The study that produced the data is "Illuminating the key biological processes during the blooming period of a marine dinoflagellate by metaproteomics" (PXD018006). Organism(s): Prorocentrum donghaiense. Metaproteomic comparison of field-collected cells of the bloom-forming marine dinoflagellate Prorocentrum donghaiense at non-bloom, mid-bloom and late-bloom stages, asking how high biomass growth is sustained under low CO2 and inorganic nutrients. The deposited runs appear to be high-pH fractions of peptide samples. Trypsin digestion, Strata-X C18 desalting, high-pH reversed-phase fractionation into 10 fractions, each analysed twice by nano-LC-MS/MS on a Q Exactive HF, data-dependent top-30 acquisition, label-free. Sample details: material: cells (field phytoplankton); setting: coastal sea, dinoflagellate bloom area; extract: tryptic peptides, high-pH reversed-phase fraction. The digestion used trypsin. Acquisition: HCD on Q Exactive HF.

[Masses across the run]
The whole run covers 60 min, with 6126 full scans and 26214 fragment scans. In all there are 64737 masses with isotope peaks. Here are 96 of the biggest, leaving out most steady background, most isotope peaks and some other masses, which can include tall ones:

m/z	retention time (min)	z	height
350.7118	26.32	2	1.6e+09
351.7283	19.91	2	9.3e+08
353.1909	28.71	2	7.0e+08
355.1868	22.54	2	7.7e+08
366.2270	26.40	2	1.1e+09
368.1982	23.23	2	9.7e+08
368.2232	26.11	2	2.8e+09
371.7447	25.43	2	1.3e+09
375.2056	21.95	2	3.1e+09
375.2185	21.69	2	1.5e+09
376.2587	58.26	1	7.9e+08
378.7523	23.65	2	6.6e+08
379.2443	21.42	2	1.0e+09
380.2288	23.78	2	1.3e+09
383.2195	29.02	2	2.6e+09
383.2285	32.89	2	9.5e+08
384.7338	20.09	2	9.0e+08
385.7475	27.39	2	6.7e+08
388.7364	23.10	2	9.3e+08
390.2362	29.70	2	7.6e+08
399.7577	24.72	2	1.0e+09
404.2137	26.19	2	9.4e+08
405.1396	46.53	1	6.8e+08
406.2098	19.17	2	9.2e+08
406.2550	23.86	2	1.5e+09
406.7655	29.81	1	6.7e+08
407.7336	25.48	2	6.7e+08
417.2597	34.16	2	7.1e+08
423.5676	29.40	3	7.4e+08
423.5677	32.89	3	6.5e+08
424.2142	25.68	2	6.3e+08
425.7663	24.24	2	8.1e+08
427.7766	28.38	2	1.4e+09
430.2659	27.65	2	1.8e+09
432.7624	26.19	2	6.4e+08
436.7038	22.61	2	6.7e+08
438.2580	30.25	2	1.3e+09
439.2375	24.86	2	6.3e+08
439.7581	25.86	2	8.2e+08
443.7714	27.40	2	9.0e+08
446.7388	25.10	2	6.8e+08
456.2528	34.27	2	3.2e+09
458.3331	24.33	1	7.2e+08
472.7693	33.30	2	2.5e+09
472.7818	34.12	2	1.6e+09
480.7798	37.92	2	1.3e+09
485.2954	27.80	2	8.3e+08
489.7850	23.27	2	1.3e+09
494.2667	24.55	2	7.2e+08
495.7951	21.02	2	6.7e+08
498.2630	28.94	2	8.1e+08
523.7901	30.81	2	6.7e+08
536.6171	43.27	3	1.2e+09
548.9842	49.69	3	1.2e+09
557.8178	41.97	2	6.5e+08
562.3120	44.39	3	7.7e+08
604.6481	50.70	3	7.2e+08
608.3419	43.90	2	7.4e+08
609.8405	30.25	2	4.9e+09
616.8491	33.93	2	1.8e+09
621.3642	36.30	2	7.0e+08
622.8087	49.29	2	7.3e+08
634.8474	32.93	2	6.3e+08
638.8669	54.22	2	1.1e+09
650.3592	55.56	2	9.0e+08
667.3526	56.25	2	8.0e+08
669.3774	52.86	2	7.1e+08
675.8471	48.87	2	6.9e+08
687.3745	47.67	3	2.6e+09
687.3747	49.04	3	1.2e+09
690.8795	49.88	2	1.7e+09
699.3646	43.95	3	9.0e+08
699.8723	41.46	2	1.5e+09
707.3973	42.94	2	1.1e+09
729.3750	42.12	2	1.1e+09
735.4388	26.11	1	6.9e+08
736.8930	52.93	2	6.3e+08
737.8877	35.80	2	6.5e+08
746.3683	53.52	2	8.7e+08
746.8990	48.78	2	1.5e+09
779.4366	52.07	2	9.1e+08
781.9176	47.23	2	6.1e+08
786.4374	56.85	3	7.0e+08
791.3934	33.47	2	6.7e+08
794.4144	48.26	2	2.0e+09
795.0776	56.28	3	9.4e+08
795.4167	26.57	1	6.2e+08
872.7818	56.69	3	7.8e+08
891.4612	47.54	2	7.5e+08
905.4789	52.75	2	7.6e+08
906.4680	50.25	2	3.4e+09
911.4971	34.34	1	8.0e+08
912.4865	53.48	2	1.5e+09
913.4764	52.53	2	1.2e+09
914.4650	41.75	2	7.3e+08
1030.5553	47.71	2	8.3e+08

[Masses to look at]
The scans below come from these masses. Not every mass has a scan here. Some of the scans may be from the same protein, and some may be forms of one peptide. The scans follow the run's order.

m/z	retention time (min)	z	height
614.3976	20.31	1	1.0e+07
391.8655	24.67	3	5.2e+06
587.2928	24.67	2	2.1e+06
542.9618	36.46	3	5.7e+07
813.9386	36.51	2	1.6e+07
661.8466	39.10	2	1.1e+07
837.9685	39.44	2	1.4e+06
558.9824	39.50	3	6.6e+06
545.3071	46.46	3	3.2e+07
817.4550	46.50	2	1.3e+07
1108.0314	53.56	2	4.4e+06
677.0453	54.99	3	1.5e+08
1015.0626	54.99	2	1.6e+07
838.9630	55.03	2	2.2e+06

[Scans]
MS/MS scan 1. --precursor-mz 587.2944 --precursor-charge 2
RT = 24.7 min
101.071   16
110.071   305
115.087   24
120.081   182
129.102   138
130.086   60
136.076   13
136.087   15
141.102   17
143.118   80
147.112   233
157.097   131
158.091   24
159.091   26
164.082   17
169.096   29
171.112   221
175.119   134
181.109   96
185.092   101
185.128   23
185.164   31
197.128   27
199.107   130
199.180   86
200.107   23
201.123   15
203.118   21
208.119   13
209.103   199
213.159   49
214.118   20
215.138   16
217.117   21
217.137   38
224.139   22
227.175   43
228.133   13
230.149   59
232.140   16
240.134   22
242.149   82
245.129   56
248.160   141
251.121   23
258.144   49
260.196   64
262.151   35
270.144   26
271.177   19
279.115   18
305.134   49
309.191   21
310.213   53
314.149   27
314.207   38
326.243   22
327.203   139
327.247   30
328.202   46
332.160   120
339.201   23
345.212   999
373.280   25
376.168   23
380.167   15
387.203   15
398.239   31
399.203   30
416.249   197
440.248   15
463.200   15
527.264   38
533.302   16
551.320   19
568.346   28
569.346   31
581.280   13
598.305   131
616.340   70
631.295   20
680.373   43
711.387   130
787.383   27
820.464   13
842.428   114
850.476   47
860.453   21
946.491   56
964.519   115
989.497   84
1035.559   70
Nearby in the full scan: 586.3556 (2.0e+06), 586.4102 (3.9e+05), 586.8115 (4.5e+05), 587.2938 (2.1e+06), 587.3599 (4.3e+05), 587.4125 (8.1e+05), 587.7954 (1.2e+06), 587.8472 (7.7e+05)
Fragment annotation: 175.119 is y1; 262.151 is y2; 527.264 is y4; 598.305 is y5; 711.387 is y6; 842.428 is y7; 989.497 is y8; 185.092 is b2; 332.160 is b3; 463.200 is b4; 158.091 is y1-NH3; 581.280 is y5-NH3; 314.149 is b3-H2O; 157.097 is a2; 376.168 is internal PFM; 101.071 is imm Q; 110.071 is imm H; 120.081 is imm F
Candidate: SPFMLAQHSR
ID confidence: very strong
Protein: Uncharacterized protein (PCOR1329_LOCUS25133, A0ABN9S1U7, Prorocentrum cordatum)

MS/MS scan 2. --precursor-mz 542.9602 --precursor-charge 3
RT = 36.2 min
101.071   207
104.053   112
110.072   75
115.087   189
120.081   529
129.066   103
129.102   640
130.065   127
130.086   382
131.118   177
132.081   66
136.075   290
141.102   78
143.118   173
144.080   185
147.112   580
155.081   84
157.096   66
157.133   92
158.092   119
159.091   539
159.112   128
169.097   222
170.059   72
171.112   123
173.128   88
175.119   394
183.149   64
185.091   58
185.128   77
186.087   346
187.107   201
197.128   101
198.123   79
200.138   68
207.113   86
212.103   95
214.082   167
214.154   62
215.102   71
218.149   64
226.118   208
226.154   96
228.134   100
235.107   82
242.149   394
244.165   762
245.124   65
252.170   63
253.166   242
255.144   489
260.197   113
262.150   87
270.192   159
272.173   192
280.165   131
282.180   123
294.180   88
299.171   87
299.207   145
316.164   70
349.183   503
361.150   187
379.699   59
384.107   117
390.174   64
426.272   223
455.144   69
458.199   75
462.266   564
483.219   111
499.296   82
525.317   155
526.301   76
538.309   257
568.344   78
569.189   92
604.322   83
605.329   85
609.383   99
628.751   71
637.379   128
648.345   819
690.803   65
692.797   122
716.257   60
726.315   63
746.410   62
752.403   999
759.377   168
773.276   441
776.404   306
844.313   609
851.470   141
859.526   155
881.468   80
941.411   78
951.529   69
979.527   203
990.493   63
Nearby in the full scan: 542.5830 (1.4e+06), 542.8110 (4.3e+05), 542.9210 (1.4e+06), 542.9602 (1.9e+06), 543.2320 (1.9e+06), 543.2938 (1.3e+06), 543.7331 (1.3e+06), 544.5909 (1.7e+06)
Fragment annotation: 175.119 is y1; 262.150 is y2; 349.183 is y3; 462.266 is y4; 648.345 is y5; 776.404 is y6; 990.493 is y8; 270.192 is b2; 538.309 is b5; 637.379 is b6; 752.403 is b7; 851.470 is b8; 979.527 is b9; 158.092 is y1-NH3; 245.124 is y2-NH3; 316.164 is y5-NH3^2; 759.377 is y6-NH3; 379.699 is y6-H2O^2; 253.166 is b2-NH3; 609.383 is a6; 951.529 is a9; 483.219 is internal PNGVD; 101.071 is imm Q; 159.091 is imm W
Candidate: LRPNGVDVQWLSSR
ID confidence: very strong
Protein: Ribosomal protein L10e/L16 domain-containing protein (PCOR1329_LOCUS29007, A0ABN9SF20, Prorocentrum cordatum)

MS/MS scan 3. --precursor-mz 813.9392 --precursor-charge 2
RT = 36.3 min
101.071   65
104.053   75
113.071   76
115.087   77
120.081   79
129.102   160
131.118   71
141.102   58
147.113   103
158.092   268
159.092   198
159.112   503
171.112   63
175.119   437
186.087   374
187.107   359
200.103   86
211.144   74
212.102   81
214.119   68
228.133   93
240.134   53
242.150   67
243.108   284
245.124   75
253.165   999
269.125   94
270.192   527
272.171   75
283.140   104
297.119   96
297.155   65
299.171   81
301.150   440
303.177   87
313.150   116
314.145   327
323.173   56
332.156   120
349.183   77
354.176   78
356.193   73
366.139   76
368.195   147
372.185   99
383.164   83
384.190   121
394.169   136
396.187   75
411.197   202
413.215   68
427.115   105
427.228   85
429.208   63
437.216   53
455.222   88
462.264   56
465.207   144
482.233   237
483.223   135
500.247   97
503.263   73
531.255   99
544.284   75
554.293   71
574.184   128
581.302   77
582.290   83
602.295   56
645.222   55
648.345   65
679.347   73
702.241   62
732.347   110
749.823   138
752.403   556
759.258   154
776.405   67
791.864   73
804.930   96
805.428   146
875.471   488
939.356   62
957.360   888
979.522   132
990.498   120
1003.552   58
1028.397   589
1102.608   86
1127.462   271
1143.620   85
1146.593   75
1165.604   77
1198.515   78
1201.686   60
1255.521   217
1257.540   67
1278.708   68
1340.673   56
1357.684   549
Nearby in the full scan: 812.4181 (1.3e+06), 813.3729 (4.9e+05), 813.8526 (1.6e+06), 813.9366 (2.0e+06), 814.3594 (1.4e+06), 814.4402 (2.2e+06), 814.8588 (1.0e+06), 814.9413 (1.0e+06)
The same neutral mass as scan 2, in a different charge state and at about the same time. Shared peaks include that scan's b7, b9, y1, y3, y4, y5, y6 and y8.
Fragment annotation: 175.119 is y1; 349.183 is y3; 462.264 is y4; 648.345 is y5; 776.405 is y6; 875.471 is y7; 990.498 is y8; 1146.593 is y10; 1357.684 is y12; 679.347 is y12^2; 270.192 is b2; 752.403 is b7; 979.522 is b9; 1165.604 is b10; 1278.708 is b11; 158.092 is y1-NH3; 245.124 is y2-NH3; 332.156 is y3-NH3; 253.165 is b2-NH3; 368.195 is b7-NH3^2; 804.930 is precursor-H2O^2; 805.428 is precursor-NH3^2; 269.125 is internal PNG; 582.290 is internal PNGVDV; 101.071 is imm Q; 159.092 is imm W
Candidate: LRPNGVDVQWLSSR
ID confidence: very strong
Protein: Ribosomal protein L10e/L16 domain-containing protein (PCOR1329_LOCUS29007, A0ABN9SF20, Prorocentrum cordatum)

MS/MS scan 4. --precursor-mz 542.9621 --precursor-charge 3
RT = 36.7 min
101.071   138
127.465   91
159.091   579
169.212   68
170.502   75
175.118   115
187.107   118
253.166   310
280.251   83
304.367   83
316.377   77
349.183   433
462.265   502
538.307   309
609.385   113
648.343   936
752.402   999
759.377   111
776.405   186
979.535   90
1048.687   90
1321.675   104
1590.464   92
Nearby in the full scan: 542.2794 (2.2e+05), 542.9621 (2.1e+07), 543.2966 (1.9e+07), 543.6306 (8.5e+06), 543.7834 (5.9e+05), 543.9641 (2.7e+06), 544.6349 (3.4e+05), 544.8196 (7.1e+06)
Same neutral mass as scan 3, in a different charge state and at about the same time. Recurring here: scan 3's b7, b9, y1, y3, y4, y5 and y6.
Fragment annotation: 175.118 is y1; 349.183 is y3; 462.265 is y4; 648.343 is y5; 776.405 is y6; 538.307 is b5; 752.402 is b7; 979.535 is b9; 759.377 is y6-NH3; 253.166 is b2-NH3; 101.071 is imm Q; 159.091 is imm W
Candidate: LRPNGVDVQWLSSR
ID confidence: very strong
Protein: Ribosomal protein L10e/L16 domain-containing protein (PCOR1329_LOCUS29007, A0ABN9SF20, Prorocentrum cordatum)

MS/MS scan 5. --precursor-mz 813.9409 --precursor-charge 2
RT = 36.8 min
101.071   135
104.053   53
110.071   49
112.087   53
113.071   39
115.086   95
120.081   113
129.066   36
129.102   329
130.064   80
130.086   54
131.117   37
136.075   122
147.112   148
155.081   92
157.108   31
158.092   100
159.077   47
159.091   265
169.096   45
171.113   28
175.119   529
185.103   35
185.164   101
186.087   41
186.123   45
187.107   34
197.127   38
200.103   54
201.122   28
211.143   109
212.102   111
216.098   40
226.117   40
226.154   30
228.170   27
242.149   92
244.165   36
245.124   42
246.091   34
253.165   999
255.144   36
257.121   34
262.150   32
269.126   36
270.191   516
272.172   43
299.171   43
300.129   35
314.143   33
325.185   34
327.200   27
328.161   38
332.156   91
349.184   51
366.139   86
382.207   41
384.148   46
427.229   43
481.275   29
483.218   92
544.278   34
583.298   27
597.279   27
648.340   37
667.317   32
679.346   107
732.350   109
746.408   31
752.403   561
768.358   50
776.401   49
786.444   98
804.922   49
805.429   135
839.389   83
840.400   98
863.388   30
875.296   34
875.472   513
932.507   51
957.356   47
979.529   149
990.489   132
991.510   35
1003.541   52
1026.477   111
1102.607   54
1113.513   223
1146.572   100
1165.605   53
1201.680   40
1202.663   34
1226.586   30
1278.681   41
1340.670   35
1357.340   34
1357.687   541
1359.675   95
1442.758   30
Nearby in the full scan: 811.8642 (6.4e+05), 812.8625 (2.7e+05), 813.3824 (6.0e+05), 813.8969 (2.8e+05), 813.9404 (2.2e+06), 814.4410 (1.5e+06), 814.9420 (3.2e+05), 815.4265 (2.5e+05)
Same neutral mass as scan 4, in a different charge state and at about the same time. The peaks in common include scan 4's b7, b9, y1, y3, y5 and y6.
Fragment annotation: 175.119 is y1; 262.150 is y2; 349.184 is y3; 648.340 is y5; 776.401 is y6; 875.472 is y7; 990.489 is y8; 1146.572 is y10; 1357.687 is y12; 679.346 is y12^2; 270.191 is b2; 752.403 is b7; 979.529 is b9; 1165.605 is b10; 583.298 is b10^2; 1278.681 is b11; 157.108 is y1-H2O; 158.092 is y1-NH3; 245.124 is y2-NH3; 332.156 is y3-NH3; 1340.670 is y12-NH3; 253.165 is b2-NH3; 804.922 is precursor-H2O^2; 805.429 is precursor-NH3^2; 201.122 is internal LS; 212.102 is internal PN; 269.126 is internal PNG; 483.218 is internal PNGVD; 101.071 is imm Q; 112.087 is imm R-NH3; 159.091 is imm W
Candidate: LRPNGVDVQWLSSR
ID confidence: very strong
Protein: Ribosomal protein L10e/L16 domain-containing protein (PCOR1329_LOCUS29007, A0ABN9SF20, Prorocentrum cordatum)

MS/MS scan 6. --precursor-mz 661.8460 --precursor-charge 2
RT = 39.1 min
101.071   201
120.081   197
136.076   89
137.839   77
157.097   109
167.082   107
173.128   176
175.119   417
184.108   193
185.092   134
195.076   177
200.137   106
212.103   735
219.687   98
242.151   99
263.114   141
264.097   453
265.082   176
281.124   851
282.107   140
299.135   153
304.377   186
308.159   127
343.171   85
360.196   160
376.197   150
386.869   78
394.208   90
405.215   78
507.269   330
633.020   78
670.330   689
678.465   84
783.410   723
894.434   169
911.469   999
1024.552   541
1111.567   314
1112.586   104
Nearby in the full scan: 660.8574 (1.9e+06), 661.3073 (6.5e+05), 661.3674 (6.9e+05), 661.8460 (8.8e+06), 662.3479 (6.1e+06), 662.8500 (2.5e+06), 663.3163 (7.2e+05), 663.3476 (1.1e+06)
Fragment annotation: 175.119 is y1; 360.196 is y3; 507.269 is y4; 670.330 is y5; 783.410 is y6; 911.469 is y7; 1024.552 is y8; 212.103 is b2; 299.135 is b3; 343.171 is y3-NH3; 894.434 is y7-NH3; 195.076 is b2-NH3; 281.124 is b3-H2O; 282.107 is b3-NH3; 394.208 is b4-H2O; 184.108 is a2; 157.097 is internal PS-CO; 167.082 is internal PS-H2O; 185.092 is internal PS; 242.151 is internal IQ; 101.071 is imm Q; 120.081 is imm F; 136.076 is imm Y
Candidate: NPSIQIYFANR
ID confidence: very strong
Protein: Uncharacterized protein (PCOR1329_LOCUS82283, A0ABN9Y3T6, Prorocentrum cordatum)

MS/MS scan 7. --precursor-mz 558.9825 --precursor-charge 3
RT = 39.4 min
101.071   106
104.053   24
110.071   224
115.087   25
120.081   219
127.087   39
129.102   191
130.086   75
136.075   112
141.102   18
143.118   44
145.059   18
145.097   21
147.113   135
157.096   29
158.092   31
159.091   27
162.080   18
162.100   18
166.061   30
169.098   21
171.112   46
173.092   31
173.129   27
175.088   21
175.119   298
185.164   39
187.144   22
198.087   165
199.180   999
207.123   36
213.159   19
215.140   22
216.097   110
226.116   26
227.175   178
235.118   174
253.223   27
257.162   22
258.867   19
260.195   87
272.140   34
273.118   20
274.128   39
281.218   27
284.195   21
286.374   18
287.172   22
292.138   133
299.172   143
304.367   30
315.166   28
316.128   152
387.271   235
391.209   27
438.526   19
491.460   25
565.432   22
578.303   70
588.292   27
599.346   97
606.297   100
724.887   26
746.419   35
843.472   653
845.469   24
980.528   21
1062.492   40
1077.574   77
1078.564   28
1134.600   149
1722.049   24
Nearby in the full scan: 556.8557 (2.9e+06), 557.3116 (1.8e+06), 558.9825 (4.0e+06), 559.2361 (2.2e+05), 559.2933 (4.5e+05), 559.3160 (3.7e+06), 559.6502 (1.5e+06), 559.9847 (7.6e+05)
Fragment annotation: 175.119 is y1; 387.271 is y3; 599.346 is y5; 746.419 is y6; 843.472 is y7; 980.528 is y8; 1077.574 is y9; 1134.600 is y10; 724.887 is y14^2; 227.175 is b2; 284.195 is b3; 158.092 is y1-NH3; 257.162 is y2-NH3; 199.180 is a2; 129.102 is internal VG-CO; 143.118 is internal IG-CO; 145.059 is internal GS; 157.096 is internal VG; 171.112 is internal IG; 185.164 is internal IV-CO; 198.087 is internal GSA-H2O; 207.123 is internal PH-CO; 213.159 is internal IV; 216.097 is internal GSA; 235.118 is internal PH; 292.138 is internal GPH; 315.166 is internal GSAV; 391.209 is internal VGPH; 110.071 is imm H; 120.081 is imm F
Candidate: IIGSAVGPHPFPDIVR
ID confidence: very strong
Protein: Tryptophan synthase (PCOR1329_LOCUS27605, A0ABN9S913, Prorocentrum cordatum)

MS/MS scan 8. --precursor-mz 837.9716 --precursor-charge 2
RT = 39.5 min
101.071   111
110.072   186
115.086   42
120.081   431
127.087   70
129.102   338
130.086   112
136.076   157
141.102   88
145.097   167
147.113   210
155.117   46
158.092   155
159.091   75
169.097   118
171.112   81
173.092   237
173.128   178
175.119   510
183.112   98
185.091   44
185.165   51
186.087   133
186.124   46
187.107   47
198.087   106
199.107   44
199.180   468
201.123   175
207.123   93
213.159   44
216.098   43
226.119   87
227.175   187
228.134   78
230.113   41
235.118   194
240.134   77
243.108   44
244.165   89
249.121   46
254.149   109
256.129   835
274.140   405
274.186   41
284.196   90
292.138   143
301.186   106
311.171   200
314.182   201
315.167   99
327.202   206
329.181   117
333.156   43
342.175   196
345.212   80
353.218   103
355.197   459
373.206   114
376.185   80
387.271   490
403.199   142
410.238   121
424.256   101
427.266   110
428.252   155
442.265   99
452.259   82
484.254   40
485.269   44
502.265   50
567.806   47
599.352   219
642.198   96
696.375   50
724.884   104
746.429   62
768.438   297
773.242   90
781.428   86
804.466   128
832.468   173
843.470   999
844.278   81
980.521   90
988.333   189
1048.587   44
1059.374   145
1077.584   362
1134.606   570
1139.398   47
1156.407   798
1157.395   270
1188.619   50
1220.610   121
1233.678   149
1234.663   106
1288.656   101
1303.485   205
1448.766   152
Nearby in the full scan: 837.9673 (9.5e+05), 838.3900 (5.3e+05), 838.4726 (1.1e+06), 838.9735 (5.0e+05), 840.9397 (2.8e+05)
The same neutral mass as scan 7, at another charge and at about the same time. The peaks in common include scan 7's b3, y1, y3, y5, y7, y9, y10 and y14^2.
Fragment annotation: 175.119 is y1; 274.186 is y2; 387.271 is y3; 599.352 is y5; 843.470 is y7; 1077.584 is y9; 1134.606 is y10; 567.806 is y10^2; 1233.678 is y11; 696.375 is y13^2; 1448.766 is y14; 724.884 is y14^2; 781.428 is y15^2; 227.175 is b2; 284.196 is b3; 442.265 is b5; 832.468 is b9; 158.092 is y1-NH3; 485.269 is y4-NH3; 353.218 is b4-H2O; 424.256 is b5-H2O; 199.180 is a2; 198.087 is internal GSA-H2O; 216.098 is internal GSA; 228.134 is internal AVG; 254.149 is internal VGP; 292.138 is internal GPH; 315.167 is internal GSAV; 329.181 is internal IGSA; 110.072 is imm H; 120.081 is imm F
Candidate: IIGSAVGPHPFPDIVR
ID confidence: very strong
Protein: Tryptophan synthase (PCOR1329_LOCUS27605, A0ABN9S913, Prorocentrum cordatum)

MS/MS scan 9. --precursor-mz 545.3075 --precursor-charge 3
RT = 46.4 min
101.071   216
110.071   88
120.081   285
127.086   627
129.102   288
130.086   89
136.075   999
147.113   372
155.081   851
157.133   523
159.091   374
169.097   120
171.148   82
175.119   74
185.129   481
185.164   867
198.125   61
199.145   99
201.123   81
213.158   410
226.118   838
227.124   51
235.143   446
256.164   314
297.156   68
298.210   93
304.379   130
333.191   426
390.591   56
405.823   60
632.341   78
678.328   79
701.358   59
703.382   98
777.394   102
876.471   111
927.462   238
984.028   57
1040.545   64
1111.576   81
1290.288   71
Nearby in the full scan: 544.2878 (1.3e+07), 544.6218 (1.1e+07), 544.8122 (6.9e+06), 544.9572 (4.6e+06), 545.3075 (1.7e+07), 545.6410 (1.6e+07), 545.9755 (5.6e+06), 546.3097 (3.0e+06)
Fragment annotation: 147.113 is y1; 333.191 is y2; 632.341 is y5; 703.382 is y6; 927.462 is y8; 1040.545 is y9; 1111.576 is y10; 155.081 is b2; 226.118 is b3; 129.102 is y1-H2O; 130.086 is y1-NH3; 127.086 is a2; 198.125 is a3; 157.133 is internal AI-CO; 169.097 is internal PA; 185.129 is internal AI; 201.123 is internal LS; 256.164 is internal AIA; 298.210 is internal IAL; 110.071 is imm H; 159.091 is imm W
Candidate: GPAIALALSHAGLEWK
ID confidence: very strong
Protein: GST N-terminal domain-containing protein (PCOR1329_LOCUS51657, A0ABN9UUB1, Prorocentrum cordatum)

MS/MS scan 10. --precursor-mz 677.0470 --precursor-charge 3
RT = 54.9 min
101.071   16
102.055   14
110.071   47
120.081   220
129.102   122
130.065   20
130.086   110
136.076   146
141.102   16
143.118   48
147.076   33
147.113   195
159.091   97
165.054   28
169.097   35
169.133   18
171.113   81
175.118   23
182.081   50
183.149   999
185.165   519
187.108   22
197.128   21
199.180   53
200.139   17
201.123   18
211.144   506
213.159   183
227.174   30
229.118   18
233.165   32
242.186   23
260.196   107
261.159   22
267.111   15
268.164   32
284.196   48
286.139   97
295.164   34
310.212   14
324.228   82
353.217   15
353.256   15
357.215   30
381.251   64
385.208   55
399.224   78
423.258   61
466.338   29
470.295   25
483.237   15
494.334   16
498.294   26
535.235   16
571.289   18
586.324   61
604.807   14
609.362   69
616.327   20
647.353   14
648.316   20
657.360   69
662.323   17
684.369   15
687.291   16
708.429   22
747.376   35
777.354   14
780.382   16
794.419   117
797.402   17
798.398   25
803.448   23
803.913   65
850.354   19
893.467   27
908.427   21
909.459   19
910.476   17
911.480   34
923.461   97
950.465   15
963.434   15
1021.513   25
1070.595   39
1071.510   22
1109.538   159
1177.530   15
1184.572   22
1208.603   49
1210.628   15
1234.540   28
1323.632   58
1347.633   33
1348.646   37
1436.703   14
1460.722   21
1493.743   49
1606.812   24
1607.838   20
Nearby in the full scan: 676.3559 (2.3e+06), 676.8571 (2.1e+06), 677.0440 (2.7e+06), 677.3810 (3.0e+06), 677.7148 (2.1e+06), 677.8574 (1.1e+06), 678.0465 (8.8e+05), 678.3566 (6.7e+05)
Fragment annotation: 147.113 is y1; 260.196 is y2; 423.258 is y3; 586.324 is y4; 657.360 is y5; 794.419 is y6; 923.461 is y7; 1109.538 is y8; 1208.603 is y9; 604.807 is y9^2; 1323.632 is y10; 662.323 is y10^2; 1436.703 is y11; 1493.743 is y12; 747.376 is y12^2; 1606.812 is y13; 803.913 is y13^2; 213.159 is b2; 310.212 is b3; 129.102 is y1-H2O; 130.086 is y1-NH3; 242.186 is y2-H2O; 185.165 is a2; 284.196 is internal ILG; 286.139 is internal GLD; 324.228 is internal PIL; 381.251 is internal PILG; 385.208 is internal GLDV; 399.224 is internal LGLD; 494.334 is internal PILGL; 609.362 is internal PILGLD; 102.055 is imm E; 110.071 is imm H; 136.076 is imm Y; 159.091 is imm W
Candidate: LVPILGLDVWEHAYYLK
ID confidence: strong
Protein: Superoxide dismutase [Fe] (PCOR1329_LOCUS64254, A0ABN9W8K1, Prorocentrum cordatum)

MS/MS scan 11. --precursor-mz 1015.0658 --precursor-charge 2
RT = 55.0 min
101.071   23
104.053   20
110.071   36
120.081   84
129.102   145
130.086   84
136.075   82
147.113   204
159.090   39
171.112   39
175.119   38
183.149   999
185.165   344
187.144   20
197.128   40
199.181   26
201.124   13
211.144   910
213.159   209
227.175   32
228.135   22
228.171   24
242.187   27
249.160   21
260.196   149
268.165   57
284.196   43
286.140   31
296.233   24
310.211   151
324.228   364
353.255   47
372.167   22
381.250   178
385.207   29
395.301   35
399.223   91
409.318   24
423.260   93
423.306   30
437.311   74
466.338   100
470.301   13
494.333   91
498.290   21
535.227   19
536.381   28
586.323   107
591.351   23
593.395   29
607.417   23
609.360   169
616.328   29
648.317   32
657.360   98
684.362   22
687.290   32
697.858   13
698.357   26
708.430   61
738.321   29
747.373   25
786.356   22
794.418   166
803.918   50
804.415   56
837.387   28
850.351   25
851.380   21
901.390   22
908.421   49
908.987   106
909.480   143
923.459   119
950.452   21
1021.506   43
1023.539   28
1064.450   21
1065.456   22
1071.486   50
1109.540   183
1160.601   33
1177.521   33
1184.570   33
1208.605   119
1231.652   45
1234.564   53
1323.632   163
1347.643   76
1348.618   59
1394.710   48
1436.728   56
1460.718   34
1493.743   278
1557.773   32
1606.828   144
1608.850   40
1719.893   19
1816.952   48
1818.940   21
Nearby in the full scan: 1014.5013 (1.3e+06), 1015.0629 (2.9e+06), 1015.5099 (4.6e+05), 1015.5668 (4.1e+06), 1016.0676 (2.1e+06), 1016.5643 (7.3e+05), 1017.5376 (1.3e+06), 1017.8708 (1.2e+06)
Same neutral mass as scan 10, at another charge and at about the same time. Recurring here: that scan's y8, y9, y10, y11, y12, y12^2, y13 and y13^2.
Fragment annotation: 147.113 is y1; 260.196 is y2; 423.260 is y3; 586.323 is y4; 657.360 is y5; 794.418 is y6; 923.459 is y7; 1109.540 is y8; 1208.605 is y9; 1323.632 is y10; 1436.728 is y11; 1493.743 is y12; 747.373 is y12^2; 1606.828 is y13; 803.918 is y13^2; 1719.893 is y14; 1816.952 is y15; 908.987 is y15^2; 213.159 is b2; 310.211 is b3; 536.381 is b5; 593.395 is b6; 129.102 is y1-H2O; 130.086 is y1-NH3; 242.187 is y2-H2O; 185.165 is a2; 284.196 is internal ILG; 286.140 is internal GLD; 324.228 is internal PIL; 372.167 is internal HAY; 381.250 is internal PILG; 385.207 is internal GLDV; 399.223 is internal LGLD; 494.333 is internal PILGL; 535.227 is internal HAYY; 609.360 is internal PILGLD; 110.071 is imm H; 136.075 is imm Y; 159.090 is imm W; 804.415 is y13^2 isotope
Candidate: LVPILGLDVWEHAYYLK
ID confidence: very strong
Protein: Superoxide dismutase [Fe] (PCOR1329_LOCUS64254, A0ABN9W8K1, Prorocentrum cordatum)

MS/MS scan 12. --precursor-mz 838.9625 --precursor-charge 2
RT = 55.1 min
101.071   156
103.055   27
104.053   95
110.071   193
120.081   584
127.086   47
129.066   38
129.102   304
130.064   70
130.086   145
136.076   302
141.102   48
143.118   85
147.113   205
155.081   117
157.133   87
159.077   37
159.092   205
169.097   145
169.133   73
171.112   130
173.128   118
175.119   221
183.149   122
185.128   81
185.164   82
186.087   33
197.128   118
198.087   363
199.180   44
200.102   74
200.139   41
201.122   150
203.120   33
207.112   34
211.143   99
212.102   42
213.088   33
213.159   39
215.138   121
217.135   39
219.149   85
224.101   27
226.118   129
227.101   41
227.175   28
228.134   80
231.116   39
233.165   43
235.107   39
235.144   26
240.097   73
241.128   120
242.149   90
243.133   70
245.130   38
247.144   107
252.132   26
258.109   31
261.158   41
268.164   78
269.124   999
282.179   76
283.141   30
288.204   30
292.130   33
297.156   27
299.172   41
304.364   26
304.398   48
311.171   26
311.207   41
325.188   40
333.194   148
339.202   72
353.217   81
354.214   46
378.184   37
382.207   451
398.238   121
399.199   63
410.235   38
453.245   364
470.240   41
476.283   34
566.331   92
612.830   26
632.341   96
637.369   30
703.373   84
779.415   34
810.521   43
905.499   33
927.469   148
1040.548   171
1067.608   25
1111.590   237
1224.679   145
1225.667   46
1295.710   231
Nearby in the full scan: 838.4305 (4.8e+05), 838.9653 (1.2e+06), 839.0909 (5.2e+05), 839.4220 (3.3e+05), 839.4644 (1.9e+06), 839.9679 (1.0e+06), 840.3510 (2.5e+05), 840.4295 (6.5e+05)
Against scan 9, the neutral mass is about 43.01 Da heavier. The peaks in common include scan 9's y1, y2, y5, y6, y8, y9 and y10. Moved by the same mass: scan 9's b2 to 198.087, b3 to 269.124.
Fragment annotation: 147.113 is y1; 333.194 is y2; 632.341 is y5; 703.373 is y6; 927.469 is y8; 1040.548 is y9; 1111.590 is y10; 1224.679 is y11; 612.830 is y11^2; 1295.710 is y12; 198.087 is b2; 269.124 is b3; 382.207 is b4; 453.245 is b5; 566.331 is b6; 637.369 is b7; 129.102 is y1-H2O; 130.086 is y1-NH3; 241.128 is a3; 354.214 is a4; 101.071 is internal AG-CO; 129.066 is internal AG; 141.102 is internal PA-CO; 143.118 is internal GL-CO; 157.133 is internal AI-CO; 169.097 is internal PA; 171.112 is internal GL; 173.128 is internal LS-CO; 185.128 is internal AI; 201.122 is internal LS; 215.138 is internal LE-CO; 242.149 is internal AGL; 243.133 is internal LE; 282.179 is internal PAI; 353.217 is internal PAIA; 110.071 is imm H; 159.092 is imm W
Candidate: (+43.01)-GPAIALALSHAGLEWK
ID confidence: strong
Protein: GST N-terminal domain-containing protein (PCOR1329_LOCUS51657, A0ABN9UUB1, Prorocentrum cordatum)

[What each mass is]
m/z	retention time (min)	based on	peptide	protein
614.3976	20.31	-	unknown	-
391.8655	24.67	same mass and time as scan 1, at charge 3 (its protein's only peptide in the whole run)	SPFMLAQHSR	Uncharacterized protein (A0ABN9S1U7) (rests on one peptide)
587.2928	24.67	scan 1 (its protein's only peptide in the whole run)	SPFMLAQHSR	Uncharacterized protein (A0ABN9S1U7) (rests on one peptide)
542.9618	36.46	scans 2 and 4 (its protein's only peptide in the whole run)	LRPNGVDVQWLSSR	Ribosomal protein L10e/L16 domain-containing protein (A0ABN9SF20) (rests on one peptide)
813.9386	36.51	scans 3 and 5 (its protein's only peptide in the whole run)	LRPNGVDVQWLSSR	Ribosomal protein L10e/L16 domain-containing protein (A0ABN9SF20) (rests on one peptide)
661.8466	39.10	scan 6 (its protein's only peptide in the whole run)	NPSIQIYFANR	Uncharacterized protein (A0ABN9Y3T6) (rests on one peptide)
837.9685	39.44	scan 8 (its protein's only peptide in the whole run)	IIGSAVGPHPFPDIVR	Tryptophan synthase (A0ABN9S913) (rests on one peptide)
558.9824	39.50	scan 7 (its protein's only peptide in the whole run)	IIGSAVGPHPFPDIVR	Tryptophan synthase (A0ABN9S913) (rests on one peptide)
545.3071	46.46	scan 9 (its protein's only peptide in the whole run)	GPAIALALSHAGLEWK	GST N-terminal domain-containing protein (A0ABN9UUB1) (rests on one peptide)
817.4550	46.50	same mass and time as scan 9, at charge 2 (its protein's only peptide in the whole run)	GPAIALALSHAGLEWK	GST N-terminal domain-containing protein (A0ABN9UUB1) (rests on one peptide)
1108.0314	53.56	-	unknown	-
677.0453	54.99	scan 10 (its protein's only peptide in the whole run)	LVPILGLDVWEHAYYLK	Superoxide dismutase [Fe] (A0ABN9W8K1) (rests on one peptide)
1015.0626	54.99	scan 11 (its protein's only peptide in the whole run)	LVPILGLDVWEHAYYLK	Superoxide dismutase [Fe] (A0ABN9W8K1) (rests on one peptide)
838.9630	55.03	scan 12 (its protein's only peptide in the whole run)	(+43.01)-GPAIALALSHAGLEWK	GST N-terminal domain-containing protein (A0ABN9UUB1) (rests on one peptide)